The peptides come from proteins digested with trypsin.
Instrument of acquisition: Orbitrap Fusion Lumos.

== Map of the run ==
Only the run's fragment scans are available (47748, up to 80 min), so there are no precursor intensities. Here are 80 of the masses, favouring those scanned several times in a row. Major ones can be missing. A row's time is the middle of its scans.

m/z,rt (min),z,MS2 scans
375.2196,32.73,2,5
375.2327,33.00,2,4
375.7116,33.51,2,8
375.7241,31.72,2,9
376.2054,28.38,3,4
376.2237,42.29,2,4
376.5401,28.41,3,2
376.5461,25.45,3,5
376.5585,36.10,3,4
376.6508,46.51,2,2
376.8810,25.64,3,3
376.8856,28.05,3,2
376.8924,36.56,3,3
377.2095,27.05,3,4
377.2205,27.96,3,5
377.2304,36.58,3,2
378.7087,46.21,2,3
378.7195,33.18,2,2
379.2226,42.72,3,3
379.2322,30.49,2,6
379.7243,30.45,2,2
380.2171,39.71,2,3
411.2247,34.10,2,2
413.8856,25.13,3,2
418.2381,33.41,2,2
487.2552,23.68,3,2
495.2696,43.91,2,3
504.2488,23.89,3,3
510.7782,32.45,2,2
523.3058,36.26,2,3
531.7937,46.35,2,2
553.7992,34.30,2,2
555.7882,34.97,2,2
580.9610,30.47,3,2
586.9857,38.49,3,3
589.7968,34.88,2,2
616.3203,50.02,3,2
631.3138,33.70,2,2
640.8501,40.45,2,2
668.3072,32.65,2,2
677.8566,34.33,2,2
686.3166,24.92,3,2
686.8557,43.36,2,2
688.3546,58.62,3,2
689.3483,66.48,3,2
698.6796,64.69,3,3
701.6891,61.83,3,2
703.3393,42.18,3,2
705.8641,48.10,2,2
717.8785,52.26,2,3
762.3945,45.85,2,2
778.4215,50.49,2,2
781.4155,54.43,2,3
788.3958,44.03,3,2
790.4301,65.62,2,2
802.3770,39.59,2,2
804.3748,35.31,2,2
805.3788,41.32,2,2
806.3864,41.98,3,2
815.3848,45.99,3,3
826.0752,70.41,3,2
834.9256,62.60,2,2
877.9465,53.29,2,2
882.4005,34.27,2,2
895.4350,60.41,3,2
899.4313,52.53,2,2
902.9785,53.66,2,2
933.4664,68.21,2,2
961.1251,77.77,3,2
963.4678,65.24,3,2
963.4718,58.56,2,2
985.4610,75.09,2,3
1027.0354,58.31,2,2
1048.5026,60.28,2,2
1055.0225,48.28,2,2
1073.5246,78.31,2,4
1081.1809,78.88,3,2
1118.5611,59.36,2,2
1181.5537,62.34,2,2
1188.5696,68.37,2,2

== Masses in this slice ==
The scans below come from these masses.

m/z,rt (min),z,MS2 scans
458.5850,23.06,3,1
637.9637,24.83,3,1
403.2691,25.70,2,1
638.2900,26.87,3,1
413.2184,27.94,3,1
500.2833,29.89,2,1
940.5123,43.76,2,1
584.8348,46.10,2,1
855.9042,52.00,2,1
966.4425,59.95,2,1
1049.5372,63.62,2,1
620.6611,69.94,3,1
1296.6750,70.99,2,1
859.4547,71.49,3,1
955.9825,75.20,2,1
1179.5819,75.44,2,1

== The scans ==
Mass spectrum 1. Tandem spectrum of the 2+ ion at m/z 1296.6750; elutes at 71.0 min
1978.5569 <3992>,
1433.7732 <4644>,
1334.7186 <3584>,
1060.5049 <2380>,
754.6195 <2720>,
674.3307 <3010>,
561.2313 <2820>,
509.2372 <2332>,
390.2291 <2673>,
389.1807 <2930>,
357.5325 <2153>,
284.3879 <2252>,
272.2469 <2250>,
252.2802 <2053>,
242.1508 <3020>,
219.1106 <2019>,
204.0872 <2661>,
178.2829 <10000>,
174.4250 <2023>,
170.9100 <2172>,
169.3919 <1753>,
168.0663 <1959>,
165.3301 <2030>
Proposed sequence: ADVQM(+15.99)ISGELVVSGLDSATSLITAAK [60%]; else none of these [40%]
Fragment ions: [(390.2291, "y4"), (561.2313, "b5"), (674.3307, "b6"), (1060.5049, "b10"), (1334.7186, "y14"), (1433.7732, "y15")]

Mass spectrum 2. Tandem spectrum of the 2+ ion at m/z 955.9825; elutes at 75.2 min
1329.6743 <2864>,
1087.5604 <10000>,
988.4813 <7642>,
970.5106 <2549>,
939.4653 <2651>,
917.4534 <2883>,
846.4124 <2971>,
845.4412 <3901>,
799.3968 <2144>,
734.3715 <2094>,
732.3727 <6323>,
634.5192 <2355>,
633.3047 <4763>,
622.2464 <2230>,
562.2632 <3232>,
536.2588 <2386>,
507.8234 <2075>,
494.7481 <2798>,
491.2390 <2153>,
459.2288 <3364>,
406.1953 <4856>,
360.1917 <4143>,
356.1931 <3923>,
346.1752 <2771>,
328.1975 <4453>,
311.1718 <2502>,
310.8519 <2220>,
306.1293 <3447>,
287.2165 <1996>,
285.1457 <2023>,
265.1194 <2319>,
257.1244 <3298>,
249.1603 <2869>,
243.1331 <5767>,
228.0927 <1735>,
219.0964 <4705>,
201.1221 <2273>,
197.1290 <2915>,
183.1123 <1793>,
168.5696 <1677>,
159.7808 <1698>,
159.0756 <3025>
Proposed sequence: VGAGAPVYMAAVLEYLSAE [90%]
Fragment ions: [(219.0964, "y2"), (257.1244, "internal GAGA"), (306.1293, "y3"), (328.1975, "a5"), (356.1931, "b5"), (360.1917, "internal PVY"), (406.1953, "internal LEY"), (562.2632, "internal PVYMA"), (633.3047, "internal PVYMAA"), (846.4124, "b9"), (917.4534, "b10"), (988.4813, "b11"), (1087.5604, "b12"), (1329.6743, "b14")]

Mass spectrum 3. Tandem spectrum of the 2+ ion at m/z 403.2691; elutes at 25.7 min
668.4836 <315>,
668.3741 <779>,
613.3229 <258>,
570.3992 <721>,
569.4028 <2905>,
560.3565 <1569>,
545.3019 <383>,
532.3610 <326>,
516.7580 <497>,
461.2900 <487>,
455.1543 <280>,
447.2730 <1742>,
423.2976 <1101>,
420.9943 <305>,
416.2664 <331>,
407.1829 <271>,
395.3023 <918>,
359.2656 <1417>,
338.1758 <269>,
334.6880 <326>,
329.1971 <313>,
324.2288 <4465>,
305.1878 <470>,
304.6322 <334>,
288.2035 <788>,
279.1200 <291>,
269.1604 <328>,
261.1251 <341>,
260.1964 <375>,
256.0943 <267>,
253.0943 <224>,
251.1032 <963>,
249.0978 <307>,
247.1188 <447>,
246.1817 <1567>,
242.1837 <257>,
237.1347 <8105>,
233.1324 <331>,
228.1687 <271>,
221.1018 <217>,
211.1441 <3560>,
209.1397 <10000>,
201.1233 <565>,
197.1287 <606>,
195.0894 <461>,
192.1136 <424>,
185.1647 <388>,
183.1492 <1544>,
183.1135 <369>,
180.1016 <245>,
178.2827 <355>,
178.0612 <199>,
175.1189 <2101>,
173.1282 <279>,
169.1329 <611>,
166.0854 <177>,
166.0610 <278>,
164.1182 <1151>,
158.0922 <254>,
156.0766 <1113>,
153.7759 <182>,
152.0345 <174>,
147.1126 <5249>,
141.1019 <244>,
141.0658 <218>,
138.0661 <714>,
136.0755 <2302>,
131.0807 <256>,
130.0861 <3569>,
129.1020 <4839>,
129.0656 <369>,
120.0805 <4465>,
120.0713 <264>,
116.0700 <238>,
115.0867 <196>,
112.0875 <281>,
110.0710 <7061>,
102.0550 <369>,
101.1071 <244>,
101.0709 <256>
Proposed sequence: HVPILVK [60%]; else none of these [40%]
Fragment ions: [(101.1071, "Imm-K"), (110.0710, "Imm-H"), (129.1020, "y1-H2O"), (130.0861, "y1-NH3"), (147.1126, "y1"), (169.1329, "internal VP-CO"), (183.1492, "internal PI-CO"), (197.1287, "internal VP"), (209.1397, "a2"), (211.1441, "internal PI"), (228.1687, "y4-NH3²⁺"), (237.1347, "b2"), (246.1817, "y2"), (324.2288, "internal PIL"), (359.2656, "y3"), (423.2976, "internal VPIL"), (447.2730, "b4"), (532.3610, "a5"), (560.3565, "b5"), (569.4028, "y5")]

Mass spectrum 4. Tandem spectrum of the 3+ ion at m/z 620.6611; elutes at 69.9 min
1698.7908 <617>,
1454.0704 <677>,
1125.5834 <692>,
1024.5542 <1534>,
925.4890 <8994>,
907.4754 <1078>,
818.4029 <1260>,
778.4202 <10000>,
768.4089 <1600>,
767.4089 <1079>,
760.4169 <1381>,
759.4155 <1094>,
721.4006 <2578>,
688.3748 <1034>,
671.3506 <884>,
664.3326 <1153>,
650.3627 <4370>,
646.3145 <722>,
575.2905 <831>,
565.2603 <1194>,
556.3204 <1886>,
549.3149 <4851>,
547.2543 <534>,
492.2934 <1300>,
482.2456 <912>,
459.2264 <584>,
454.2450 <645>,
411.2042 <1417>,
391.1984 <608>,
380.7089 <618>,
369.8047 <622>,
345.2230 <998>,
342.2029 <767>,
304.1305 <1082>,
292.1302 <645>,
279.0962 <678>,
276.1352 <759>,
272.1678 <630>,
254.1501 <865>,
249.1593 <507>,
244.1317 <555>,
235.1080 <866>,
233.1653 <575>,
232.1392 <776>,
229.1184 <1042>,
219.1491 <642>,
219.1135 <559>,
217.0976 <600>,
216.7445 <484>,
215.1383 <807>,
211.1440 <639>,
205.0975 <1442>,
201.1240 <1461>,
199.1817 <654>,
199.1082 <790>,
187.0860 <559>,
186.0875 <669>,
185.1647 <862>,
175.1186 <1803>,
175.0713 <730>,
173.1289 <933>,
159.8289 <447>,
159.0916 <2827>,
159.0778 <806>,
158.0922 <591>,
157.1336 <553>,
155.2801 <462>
Proposed sequence: SSFSGVVATVFGATGFLGR [99%]
Fragment ions: [(158.0922, "y1-NH3"), (159.0778, "internal TG"), (173.1289, "internal TV-CO"), (175.0713, "b2"), (175.1186, "y1"), (201.1240, "internal TV"), (205.0975, "internal FG"), (217.0976, "internal SF-H2O"), (232.1392, "y2"), (235.1080, "internal SF"), (276.1352, "internal FGA"), (292.1302, "internal FSG"), (304.1305, "b3-H2O"), (345.2230, "y3"), (380.7089, "y8-H2O²⁺"), (391.1984, "internal FSGV"), (454.2450, "y9-H2O²⁺"), (492.2934, "y4"), (547.2543, "b6-H2O"), (549.3149, "y5"), (565.2603, "b6"), (646.3145, "b7-H2O"), (650.3627, "y6"), (664.3326, "b7"), (721.4006, "y7"), (760.4169, "y8-H2O"), (778.4202, "y8"), (818.4029, "b9-H2O"), (907.4754, "y9-H2O"), (925.4890, "y9"), (1024.5542, "y10")]

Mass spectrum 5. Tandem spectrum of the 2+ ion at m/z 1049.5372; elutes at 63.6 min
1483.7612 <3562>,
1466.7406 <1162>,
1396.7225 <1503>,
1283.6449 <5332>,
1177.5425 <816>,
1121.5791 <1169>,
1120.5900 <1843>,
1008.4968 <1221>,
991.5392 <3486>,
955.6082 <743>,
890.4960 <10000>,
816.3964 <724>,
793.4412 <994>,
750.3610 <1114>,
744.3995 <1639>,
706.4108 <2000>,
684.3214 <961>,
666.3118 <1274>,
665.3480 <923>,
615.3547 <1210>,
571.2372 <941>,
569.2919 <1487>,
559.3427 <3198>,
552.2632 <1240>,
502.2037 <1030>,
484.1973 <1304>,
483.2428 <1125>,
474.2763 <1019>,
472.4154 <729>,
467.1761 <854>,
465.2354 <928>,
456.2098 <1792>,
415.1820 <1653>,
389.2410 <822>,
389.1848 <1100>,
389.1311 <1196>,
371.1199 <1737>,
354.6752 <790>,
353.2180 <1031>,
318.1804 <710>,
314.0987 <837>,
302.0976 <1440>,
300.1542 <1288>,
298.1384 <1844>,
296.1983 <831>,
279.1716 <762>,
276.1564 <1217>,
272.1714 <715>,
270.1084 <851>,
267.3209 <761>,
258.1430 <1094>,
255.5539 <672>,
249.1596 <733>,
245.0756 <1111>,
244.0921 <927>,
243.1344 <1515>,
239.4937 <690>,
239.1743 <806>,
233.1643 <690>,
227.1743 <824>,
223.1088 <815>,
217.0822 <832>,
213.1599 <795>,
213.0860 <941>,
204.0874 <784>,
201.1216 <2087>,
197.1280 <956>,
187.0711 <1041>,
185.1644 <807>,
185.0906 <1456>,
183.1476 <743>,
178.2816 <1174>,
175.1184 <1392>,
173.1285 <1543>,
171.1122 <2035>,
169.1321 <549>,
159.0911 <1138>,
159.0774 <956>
Proposed sequence: LGEDSISIYETPSFGLLEK [99%]
Fragment ions: [(159.0774, "internal GE-CO"), (171.1122, "b2"), (173.1285, "internal SI-CO"), (185.0906, "internal PS"), (187.0711, "internal GE"), (201.1216, "internal SI"), (217.0822, "internal ED-CO"), (227.1743, "internal LL"), (243.1344, "internal LE"), (245.0756, "internal ED"), (258.1430, "y2-H2O"), (276.1564, "y2"), (300.1542, "b3"), (302.0976, "internal GED"), (318.1804, "internal FGL"), (389.1311, "internal GEDS"), (389.2410, "y3"), (415.1820, "b4"), (484.1973, "b5-H2O"), (559.3427, "y5"), (684.3214, "b7-H2O"), (706.4108, "y6"), (793.4412, "y7"), (890.4960, "y8"), (991.5392, "y9"), (1120.5900, "y10"), (1283.6449, "y11"), (1396.7225, "y12"), (1466.7406, "y13-NH3"), (1483.7612, "y13")]

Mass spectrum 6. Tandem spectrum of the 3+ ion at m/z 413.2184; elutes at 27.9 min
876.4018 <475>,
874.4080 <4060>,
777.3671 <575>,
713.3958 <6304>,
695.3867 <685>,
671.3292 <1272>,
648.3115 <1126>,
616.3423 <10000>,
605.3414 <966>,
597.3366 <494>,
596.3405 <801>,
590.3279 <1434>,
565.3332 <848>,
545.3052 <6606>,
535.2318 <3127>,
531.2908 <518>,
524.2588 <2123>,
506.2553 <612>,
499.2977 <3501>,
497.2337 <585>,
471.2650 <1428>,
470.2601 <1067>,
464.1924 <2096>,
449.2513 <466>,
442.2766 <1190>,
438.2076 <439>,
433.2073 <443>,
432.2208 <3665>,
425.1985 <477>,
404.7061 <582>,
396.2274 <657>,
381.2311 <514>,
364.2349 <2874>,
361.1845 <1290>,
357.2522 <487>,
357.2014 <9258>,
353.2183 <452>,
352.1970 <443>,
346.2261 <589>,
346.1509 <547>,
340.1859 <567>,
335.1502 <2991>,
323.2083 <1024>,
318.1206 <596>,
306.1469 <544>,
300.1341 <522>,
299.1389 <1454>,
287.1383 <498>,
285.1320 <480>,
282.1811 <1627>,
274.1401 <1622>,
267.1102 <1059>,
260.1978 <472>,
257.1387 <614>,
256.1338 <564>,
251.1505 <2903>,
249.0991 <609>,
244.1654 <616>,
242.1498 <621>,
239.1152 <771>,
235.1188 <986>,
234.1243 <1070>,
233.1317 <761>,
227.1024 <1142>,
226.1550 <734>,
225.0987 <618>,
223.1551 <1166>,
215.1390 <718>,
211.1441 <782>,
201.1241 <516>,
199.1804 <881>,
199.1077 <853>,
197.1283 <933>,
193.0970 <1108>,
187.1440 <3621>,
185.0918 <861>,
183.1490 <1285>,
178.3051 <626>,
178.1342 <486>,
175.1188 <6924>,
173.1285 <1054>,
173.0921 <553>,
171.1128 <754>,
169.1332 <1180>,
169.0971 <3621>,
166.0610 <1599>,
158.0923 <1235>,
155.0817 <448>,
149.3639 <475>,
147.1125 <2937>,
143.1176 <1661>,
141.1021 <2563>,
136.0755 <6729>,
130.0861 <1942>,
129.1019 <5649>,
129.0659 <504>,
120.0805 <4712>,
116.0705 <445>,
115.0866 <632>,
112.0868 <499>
Proposed sequence: ILHPEIAEC(+57.02)R [98%]
Fragment ions: [(112.0868, "Imm-R-NH3"), (158.0923, "y1-NH3"), (175.1188, "y1"), (199.1804, "a2"), (318.1206, "y2-NH3"), (335.1502, "y2"), (346.2261, "b3-H2O"), (364.2349, "b3"), (464.1924, "y3"), (497.2337, "y8-H2O²⁺"), (535.2318, "y4"), (590.3279, "b5"), (648.3115, "y5"), (874.4080, "y7")]

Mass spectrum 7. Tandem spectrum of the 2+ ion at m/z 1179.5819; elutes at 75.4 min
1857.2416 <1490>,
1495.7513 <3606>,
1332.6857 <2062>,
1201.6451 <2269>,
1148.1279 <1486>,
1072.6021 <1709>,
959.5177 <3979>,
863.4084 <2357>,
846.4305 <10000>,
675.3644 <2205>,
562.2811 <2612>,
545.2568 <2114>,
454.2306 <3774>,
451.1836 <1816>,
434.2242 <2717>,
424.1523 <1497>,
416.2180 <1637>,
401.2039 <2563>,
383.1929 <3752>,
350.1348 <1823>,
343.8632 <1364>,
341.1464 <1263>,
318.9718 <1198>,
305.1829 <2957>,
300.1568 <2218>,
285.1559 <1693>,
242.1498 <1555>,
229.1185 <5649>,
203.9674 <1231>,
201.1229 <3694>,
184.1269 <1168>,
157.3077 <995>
Proposed sequence: DLATAYDIYMELIGNLQEGTK [99%]
Fragment ions: [(201.1229, "a2"), (229.1185, "b2"), (242.1498, "internal LQ"), (285.1559, "internal IGN"), (300.1568, "b3"), (305.1829, "y3"), (350.1348, "internal AYD"), (383.1929, "b4-H2O"), (401.2039, "b4"), (416.2180, "y4-H2O"), (424.1523, "internal YME"), (434.2242, "y4"), (451.1836, "internal TAYD"), (454.2306, "b5-H2O"), (545.2568, "y5-NH3"), (562.2811, "y5"), (675.3644, "y6"), (846.4305, "y8"), (863.4084, "b8"), (959.5177, "y9"), (1072.6021, "y10"), (1201.6451, "y11"), (1332.6857, "y12"), (1495.7513, "y13")]

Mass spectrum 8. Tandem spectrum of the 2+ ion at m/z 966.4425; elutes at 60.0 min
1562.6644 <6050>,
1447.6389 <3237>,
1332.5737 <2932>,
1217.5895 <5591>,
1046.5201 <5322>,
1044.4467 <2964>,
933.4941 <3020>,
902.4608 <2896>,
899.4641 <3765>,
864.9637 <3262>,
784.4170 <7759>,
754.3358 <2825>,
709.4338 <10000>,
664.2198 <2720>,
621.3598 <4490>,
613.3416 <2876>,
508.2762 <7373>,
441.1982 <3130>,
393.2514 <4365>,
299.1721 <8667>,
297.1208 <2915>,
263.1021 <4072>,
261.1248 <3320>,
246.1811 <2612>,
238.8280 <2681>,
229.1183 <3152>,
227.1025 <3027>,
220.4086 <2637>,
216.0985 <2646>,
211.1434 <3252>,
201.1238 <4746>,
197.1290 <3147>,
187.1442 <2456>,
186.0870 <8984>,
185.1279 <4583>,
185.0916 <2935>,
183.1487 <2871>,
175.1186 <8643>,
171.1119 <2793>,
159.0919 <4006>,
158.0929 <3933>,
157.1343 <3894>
Proposed sequence: LANADDDGNFN(+0.98)YLDFVK [98%]
Fragment ions: [(157.1343, "a2"), (185.1279, "b2"), (246.1811, "y2"), (299.1721, "b3"), (393.2514, "y3"), (508.2762, "y4"), (621.3598, "y5"), (784.4170, "y6"), (1046.5201, "y8"), (1217.5895, "y10"), (1447.6389, "y12"), (1562.6644, "y13")]

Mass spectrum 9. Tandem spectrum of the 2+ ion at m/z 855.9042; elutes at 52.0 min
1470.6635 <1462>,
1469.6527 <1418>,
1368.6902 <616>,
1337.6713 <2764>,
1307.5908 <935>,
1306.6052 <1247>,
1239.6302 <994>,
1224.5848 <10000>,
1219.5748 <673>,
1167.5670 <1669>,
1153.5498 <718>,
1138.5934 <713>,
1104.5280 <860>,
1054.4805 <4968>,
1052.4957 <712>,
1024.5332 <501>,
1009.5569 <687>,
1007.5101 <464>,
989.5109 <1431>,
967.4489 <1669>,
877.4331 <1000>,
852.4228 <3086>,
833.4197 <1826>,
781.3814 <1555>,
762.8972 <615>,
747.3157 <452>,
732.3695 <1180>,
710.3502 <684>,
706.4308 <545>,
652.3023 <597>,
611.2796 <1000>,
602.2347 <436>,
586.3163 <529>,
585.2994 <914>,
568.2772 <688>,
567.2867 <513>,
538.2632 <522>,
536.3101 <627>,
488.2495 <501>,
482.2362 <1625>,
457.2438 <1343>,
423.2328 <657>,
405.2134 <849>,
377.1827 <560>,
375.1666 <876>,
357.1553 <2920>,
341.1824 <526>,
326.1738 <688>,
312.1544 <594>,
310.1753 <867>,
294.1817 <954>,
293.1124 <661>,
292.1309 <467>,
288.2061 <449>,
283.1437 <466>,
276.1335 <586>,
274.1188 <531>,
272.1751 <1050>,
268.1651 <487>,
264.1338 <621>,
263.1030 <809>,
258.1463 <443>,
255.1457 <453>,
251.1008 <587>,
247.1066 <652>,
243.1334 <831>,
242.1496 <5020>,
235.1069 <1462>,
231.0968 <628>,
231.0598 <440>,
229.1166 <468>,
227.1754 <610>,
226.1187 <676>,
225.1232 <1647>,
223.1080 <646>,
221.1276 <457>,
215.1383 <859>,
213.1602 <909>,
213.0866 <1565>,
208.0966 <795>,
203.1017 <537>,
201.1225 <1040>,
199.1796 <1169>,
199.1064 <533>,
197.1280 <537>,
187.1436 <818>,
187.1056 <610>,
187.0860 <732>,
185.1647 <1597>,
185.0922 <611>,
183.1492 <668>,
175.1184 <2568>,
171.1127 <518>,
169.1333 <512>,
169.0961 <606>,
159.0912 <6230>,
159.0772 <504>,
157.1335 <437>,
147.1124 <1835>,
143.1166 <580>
Proposed sequence: LQYSDDGVTFQFYK [99%]
Fragment ions: [(147.1124, "y1"), (225.1232, "b2-NH3"), (242.1496, "b2"), (310.1753, "y2"), (405.2134, "b3"), (457.2438, "y3"), (568.2772, "y4-NH3"), (585.2994, "y4"), (732.3695, "y5"), (833.4197, "y6"), (989.5109, "y8"), (1104.5280, "y9"), (1219.5748, "y10"), (1306.6052, "y11"), (1469.6527, "y12"), (1470.6635, "y12 iso1")]

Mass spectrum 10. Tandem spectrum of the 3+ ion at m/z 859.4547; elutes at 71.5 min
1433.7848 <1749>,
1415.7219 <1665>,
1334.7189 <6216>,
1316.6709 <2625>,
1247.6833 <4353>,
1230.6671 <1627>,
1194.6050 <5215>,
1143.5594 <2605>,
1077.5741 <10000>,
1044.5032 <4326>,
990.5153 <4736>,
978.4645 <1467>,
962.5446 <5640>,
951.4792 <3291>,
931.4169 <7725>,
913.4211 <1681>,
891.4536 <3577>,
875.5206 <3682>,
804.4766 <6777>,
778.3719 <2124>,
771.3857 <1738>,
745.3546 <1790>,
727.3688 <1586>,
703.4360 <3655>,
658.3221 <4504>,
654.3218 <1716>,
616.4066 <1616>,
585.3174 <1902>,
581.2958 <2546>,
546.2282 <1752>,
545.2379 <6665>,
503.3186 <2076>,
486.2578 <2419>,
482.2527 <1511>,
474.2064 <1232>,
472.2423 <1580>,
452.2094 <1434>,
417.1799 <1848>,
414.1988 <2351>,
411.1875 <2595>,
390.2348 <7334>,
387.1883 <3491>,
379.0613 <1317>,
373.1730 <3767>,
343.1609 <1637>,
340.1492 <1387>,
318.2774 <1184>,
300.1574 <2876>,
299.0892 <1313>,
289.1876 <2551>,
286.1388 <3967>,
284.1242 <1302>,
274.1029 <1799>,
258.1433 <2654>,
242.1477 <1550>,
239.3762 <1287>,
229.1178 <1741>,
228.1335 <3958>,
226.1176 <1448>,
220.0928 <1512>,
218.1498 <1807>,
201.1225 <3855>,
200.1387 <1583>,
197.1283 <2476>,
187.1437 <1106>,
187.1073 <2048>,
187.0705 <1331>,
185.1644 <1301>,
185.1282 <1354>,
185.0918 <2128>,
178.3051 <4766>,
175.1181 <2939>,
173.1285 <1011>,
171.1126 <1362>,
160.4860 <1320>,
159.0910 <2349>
Proposed sequence: ADVQMISGELVVSGLDSATSLITAAK [99%]
Fragment ions: [(171.1126, "internal GL"), (187.0705, "b2"), (187.1073, "y4-NH3²⁺"), (200.1387, "y2-H2O"), (201.1225, "y2-NH3"), (218.1498, "y2"), (228.1335, "internal VQ"), (229.1178, "internal LD"), (258.1433, "a3"), (274.1029, "internal SGE"), (286.1388, "b3"), (289.1876, "y3"), (300.1574, "internal GEL"), (343.1609, "internal DVQ"), (373.1730, "internal SGLD"), (387.1883, "internal ISGE"), (390.2348, "y4"), (414.1988, "b4"), (503.3186, "y5"), (545.2379, "b5"), (616.4066, "y6"), (658.3221, "b6"), (703.4360, "y7"), (745.3546, "b7"), (804.4766, "y8"), (875.5206, "y9"), (931.4169, "b9"), (962.5446, "y10"), (1044.5032, "b10"), (1077.5741, "y11"), (1143.5594, "b11"), (1230.6671, "y13-NH3"), (1247.6833, "y13"), (1334.7189, "y14"), (1433.7848, "y15")]

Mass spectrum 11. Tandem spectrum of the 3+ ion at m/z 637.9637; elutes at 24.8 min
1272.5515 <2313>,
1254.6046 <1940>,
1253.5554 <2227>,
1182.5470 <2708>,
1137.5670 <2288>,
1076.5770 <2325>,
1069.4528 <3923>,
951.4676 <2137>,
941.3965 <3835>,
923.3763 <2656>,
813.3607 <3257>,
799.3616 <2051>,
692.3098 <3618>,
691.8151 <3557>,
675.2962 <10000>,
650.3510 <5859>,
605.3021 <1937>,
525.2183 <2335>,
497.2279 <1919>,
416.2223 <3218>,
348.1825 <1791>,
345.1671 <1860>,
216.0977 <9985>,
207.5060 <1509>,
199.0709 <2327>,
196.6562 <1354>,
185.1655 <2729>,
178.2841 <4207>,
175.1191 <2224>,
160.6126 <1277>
Proposed sequence: TNAGSVEAIQEHPN(+0.98)DSNK [80%]; else TNAGSVEAIQEHPNDSN(+0.98)K [15%]
Fragment ions under the best match: [(199.0709, "b2-NH3"), (216.0977, "b2"), (348.1825, "y3"), (675.2962, "y6"), (691.8151, "y12²⁺"), (813.3607, "y15²⁺"), (923.3763, "y8-H2O"), (941.3965, "y8"), (1069.4528, "y9"), (1182.5470, "y10"), (1253.5554, "y11")]

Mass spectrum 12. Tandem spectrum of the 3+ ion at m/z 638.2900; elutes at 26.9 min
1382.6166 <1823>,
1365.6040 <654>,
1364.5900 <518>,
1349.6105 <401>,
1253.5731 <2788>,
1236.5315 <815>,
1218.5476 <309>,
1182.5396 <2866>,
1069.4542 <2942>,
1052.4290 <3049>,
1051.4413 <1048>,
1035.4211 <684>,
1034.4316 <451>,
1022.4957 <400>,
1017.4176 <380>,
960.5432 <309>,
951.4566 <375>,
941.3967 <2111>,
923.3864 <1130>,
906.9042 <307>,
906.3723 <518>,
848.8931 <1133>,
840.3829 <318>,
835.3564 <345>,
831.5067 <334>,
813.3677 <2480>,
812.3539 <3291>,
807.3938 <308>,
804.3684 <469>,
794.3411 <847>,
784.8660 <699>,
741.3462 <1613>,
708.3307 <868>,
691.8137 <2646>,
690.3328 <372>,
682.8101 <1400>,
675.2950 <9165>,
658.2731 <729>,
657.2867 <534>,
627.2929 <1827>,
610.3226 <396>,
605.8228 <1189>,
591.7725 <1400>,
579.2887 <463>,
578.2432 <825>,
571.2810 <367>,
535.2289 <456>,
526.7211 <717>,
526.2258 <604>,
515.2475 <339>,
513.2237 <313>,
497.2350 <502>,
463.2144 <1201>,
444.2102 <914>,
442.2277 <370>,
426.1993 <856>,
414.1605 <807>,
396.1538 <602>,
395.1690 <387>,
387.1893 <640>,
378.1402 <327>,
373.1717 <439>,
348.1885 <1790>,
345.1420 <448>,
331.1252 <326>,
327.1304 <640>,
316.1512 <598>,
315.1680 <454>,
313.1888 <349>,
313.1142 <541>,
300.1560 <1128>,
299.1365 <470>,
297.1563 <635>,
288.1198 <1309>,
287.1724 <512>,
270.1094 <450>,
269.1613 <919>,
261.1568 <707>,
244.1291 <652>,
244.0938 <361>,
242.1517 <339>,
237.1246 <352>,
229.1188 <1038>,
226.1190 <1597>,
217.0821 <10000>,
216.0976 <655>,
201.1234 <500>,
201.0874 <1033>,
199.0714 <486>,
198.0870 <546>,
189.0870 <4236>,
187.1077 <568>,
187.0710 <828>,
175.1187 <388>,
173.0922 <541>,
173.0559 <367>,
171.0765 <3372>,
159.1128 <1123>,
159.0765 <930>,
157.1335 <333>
Proposed sequence: TN(+0.98)AGSVEAIQEHPN(+0.98)DSNK [98%]
Fragment ions: [(159.0765, "internal N(+0.98)A-CO"), (159.1128, "internal SV-CO"), (173.0922, "internal EA-CO"), (187.0710, "internal N(+0.98)A"), (187.1077, "internal SV"), (189.0870, "a2"), (198.0870, "internal AGS-H2O"), (199.0714, "b2-H2O"), (201.0874, "internal EA"), (201.1234, "internal VE-CO"), (216.0976, "internal AGS"), (217.0821, "b2"), (229.1188, "internal VE"), (242.1517, "internal IQ"), (244.0938, "internal N(+0.98)AG"), (244.1291, "y2-NH3"), (261.1568, "y2"), (270.1094, "b3-H2O"), (288.1198, "b3"), (300.1560, "internal VEA"), (313.1888, "internal AIQ"), (315.1680, "internal AGSV"), (316.1512, "internal SVE"), (327.1304, "b4-H2O"), (331.1252, "internal N(+0.98)AGS"), (345.1420, "b4"), (348.1885, "y3"), (373.1717, "internal GSVE"), (387.1893, "internal SVEA"), (395.1690, "internal QEH"), (414.1605, "b5-H2O"), (442.2277, "internal EAIQ"), (463.2144, "y4"), (526.2258, "y9-H2O²⁺"), (526.7211, "y9-NH3²⁺"), (535.2289, "y9²⁺"), (578.2432, "y5"), (591.7725, "y10²⁺"), (627.2929, "y11²⁺"), (657.2867, "y6-H2O"), (658.2731, "y6-NH3"), (675.2950, "y6"), (682.8101, "y12-H2O²⁺"), (691.8137, "y12²⁺"), (741.3462, "y13²⁺"), (784.8660, "y14²⁺"), (794.3411, "y7-H2O"), (804.3684, "y15-H2O²⁺"), (812.3539, "y7"), (813.3677, "y15²⁺"), (840.3829, "y16-NH3²⁺"), (848.8931, "y16²⁺"), (923.3864, "y8-H2O"), (941.3967, "y8"), (1051.4413, "y9-H2O"), (1052.4290, "y9-NH3"), (1069.4542, "y9"), (1182.5396, "y10"), (1253.5731, "y11"), (1365.6040, "y12-NH3"), (1382.6166, "y12")]

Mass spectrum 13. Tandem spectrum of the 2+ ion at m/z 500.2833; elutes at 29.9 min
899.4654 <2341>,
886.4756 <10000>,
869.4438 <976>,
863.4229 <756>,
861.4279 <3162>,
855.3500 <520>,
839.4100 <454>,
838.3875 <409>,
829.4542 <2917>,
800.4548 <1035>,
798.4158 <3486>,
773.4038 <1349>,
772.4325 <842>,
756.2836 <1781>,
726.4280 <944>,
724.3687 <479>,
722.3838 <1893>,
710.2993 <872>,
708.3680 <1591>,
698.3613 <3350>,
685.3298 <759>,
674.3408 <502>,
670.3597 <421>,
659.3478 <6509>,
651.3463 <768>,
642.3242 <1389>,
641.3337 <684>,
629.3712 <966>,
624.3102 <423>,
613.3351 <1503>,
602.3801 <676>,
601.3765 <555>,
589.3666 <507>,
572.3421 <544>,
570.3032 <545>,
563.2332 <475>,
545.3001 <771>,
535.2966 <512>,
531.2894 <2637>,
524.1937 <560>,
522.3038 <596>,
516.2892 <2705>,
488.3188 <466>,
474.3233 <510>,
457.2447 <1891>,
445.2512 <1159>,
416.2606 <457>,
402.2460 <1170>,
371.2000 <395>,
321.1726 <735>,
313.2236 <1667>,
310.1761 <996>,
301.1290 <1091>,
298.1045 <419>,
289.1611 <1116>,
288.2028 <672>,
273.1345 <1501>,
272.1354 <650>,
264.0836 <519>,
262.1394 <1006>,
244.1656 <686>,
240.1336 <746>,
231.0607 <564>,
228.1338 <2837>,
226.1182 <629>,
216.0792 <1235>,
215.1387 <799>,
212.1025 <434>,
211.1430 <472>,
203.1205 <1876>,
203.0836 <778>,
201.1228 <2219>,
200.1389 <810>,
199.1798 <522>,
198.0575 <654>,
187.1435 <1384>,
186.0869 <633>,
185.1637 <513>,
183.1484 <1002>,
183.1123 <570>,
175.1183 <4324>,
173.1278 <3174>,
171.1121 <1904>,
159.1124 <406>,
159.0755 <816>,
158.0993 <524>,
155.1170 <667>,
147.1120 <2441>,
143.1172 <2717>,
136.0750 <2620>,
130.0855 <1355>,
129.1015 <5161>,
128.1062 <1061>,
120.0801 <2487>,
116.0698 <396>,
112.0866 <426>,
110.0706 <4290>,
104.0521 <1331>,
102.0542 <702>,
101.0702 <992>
Proposed sequence: IGGIQEINR [99%]
Fragment ions: [(101.0702, "Imm-Q"), (102.0542, "Imm-E"), (112.0866, "Imm-R-NH3"), (143.1172, "a2"), (171.1121, "b2"), (175.1183, "y1"), (200.1389, "a3"), (228.1338, "b3"), (272.1354, "y2-NH3"), (289.1611, "y2"), (321.1726, "y5-H2O²⁺"), (402.2460, "y3"), (531.2894, "y4"), (641.3337, "y5-H2O"), (642.3242, "y5-NH3"), (659.3478, "y5"), (772.4325, "y6"), (829.4542, "y7"), (869.4438, "y8-NH3"), (886.4756, "y8")]

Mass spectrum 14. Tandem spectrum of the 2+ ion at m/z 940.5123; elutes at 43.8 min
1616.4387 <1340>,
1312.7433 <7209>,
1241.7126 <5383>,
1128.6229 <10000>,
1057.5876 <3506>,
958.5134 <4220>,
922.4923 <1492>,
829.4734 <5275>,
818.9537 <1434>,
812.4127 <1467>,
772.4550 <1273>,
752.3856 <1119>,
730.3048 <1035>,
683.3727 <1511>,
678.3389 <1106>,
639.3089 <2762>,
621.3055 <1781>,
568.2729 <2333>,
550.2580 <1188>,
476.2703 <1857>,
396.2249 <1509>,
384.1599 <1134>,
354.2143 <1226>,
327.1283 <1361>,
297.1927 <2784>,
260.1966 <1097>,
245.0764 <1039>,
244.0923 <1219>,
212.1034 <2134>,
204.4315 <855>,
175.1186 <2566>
Proposed sequence: DAGPGGLAIAVEGPAKSEIK [99%]
Fragment ions: [(212.1034, "internal GPG"), (244.0923, "b3"), (260.1966, "y2"), (297.1927, "internal PAK"), (354.2143, "internal GPAK"), (396.2249, "internal PGGLA"), (476.2703, "y4"), (550.2580, "b7-H2O"), (568.2729, "b7"), (639.3089, "b8"), (752.3856, "b9"), (772.4550, "y7"), (829.4734, "y8"), (922.4923, "b11"), (958.5134, "y9"), (1057.5876, "y10"), (1128.6229, "y11"), (1241.7126, "y12"), (1312.7433, "y13")]

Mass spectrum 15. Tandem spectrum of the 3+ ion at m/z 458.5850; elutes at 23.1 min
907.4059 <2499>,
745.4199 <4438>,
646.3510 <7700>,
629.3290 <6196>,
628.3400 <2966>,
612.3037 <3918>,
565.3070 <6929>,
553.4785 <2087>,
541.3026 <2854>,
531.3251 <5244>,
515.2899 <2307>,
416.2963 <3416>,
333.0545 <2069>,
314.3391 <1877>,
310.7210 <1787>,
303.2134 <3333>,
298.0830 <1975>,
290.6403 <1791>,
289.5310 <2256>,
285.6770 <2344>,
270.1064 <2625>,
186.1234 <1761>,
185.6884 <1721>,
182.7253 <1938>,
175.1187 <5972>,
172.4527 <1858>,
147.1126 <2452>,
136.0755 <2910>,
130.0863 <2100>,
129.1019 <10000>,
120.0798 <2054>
Proposed sequence: KGTEVNVDDIKR [99%]
Fragment ions: [(175.1187, "y1"), (186.1234, "b2"), (303.2134, "y2"), (416.2963, "y3"), (531.3251, "y4"), (612.3037, "b6-NH3"), (628.3400, "y5-H2O"), (629.3290, "b6"), (646.3510, "y5"), (745.4199, "y6")]

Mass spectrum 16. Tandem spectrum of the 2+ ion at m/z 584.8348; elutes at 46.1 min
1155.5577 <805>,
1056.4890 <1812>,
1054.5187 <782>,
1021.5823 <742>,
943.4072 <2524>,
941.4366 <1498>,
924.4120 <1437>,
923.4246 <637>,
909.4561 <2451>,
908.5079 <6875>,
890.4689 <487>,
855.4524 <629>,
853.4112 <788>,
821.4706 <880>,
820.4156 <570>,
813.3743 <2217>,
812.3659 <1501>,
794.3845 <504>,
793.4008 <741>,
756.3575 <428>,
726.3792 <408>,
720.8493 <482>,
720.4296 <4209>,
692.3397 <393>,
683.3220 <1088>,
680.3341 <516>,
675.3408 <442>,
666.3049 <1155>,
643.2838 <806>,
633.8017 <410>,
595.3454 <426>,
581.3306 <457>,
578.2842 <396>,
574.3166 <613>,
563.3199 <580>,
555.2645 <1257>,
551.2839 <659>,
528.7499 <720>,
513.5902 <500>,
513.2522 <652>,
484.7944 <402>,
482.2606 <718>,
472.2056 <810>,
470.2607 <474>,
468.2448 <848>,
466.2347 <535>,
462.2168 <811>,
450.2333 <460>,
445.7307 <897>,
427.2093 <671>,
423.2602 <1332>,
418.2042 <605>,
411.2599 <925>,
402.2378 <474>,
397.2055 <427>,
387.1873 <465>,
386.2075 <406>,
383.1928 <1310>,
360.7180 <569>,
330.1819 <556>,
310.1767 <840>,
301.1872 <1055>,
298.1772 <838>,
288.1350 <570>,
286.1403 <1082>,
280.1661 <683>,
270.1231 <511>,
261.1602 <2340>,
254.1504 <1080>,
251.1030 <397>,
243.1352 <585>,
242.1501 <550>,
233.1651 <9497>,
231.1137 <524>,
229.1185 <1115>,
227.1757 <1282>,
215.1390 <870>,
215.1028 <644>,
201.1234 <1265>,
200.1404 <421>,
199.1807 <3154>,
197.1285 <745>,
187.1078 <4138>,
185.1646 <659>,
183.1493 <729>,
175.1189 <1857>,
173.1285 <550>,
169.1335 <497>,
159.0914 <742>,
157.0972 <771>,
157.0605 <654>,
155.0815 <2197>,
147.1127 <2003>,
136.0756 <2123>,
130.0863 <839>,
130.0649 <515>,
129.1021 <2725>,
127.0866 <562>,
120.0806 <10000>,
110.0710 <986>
Proposed sequence: FLSTPSILYK [99%]
Fragment ions: [(120.0806, "Imm-F"), (129.1021, "y1-H2O"), (130.0863, "y1-NH3"), (136.0756, "Imm-Y"), (147.1127, "y1"), (233.1651, "a2"), (261.1602, "b2"), (280.1661, "internal PSI-H2O"), (286.1403, "internal STP"), (298.1772, "internal PSI"), (310.1767, "y2"), (330.1819, "b3-H2O"), (360.7180, "y6²⁺"), (402.2378, "y7-H2O²⁺"), (411.2599, "internal PSIL"), (423.2602, "y3"), (720.4296, "y6"), (821.4706, "y7"), (908.5079, "y8")]

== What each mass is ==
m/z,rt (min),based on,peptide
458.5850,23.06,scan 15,KGTEVNVDDIKR
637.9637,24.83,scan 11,TNAGSVEAIQEHPN(+0.98)DSNK (site uncertain)
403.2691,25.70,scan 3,HVPILVK (uncertain)
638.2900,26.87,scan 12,TN(+0.98)AGSVEAIQEHPN(+0.98)DSNK
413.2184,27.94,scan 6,ILHPEIAEC(+57.02)R
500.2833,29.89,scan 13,IGGIQEINR
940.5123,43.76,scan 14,DAGPGGLAIAVEGPAKSEIK
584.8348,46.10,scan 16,FLSTPSILYK
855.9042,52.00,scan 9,LQYSDDGVTFQFYK
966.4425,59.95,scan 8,LANADDDGNFN(+0.98)YLDFVK
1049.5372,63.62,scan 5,LGEDSISIYETPSFGLLEK
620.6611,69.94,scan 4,SSFSGVVATVFGATGFLGR
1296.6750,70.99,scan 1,ADVQM(+15.99)ISGELVVSGLDSATSLITAAK (uncertain)
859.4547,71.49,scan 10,ADVQMISGELVVSGLDSATSLITAAK
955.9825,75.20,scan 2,VGAGAPVYMAAVLEYLSAE
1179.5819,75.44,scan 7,DLATAYDIYMELIGNLQEGTK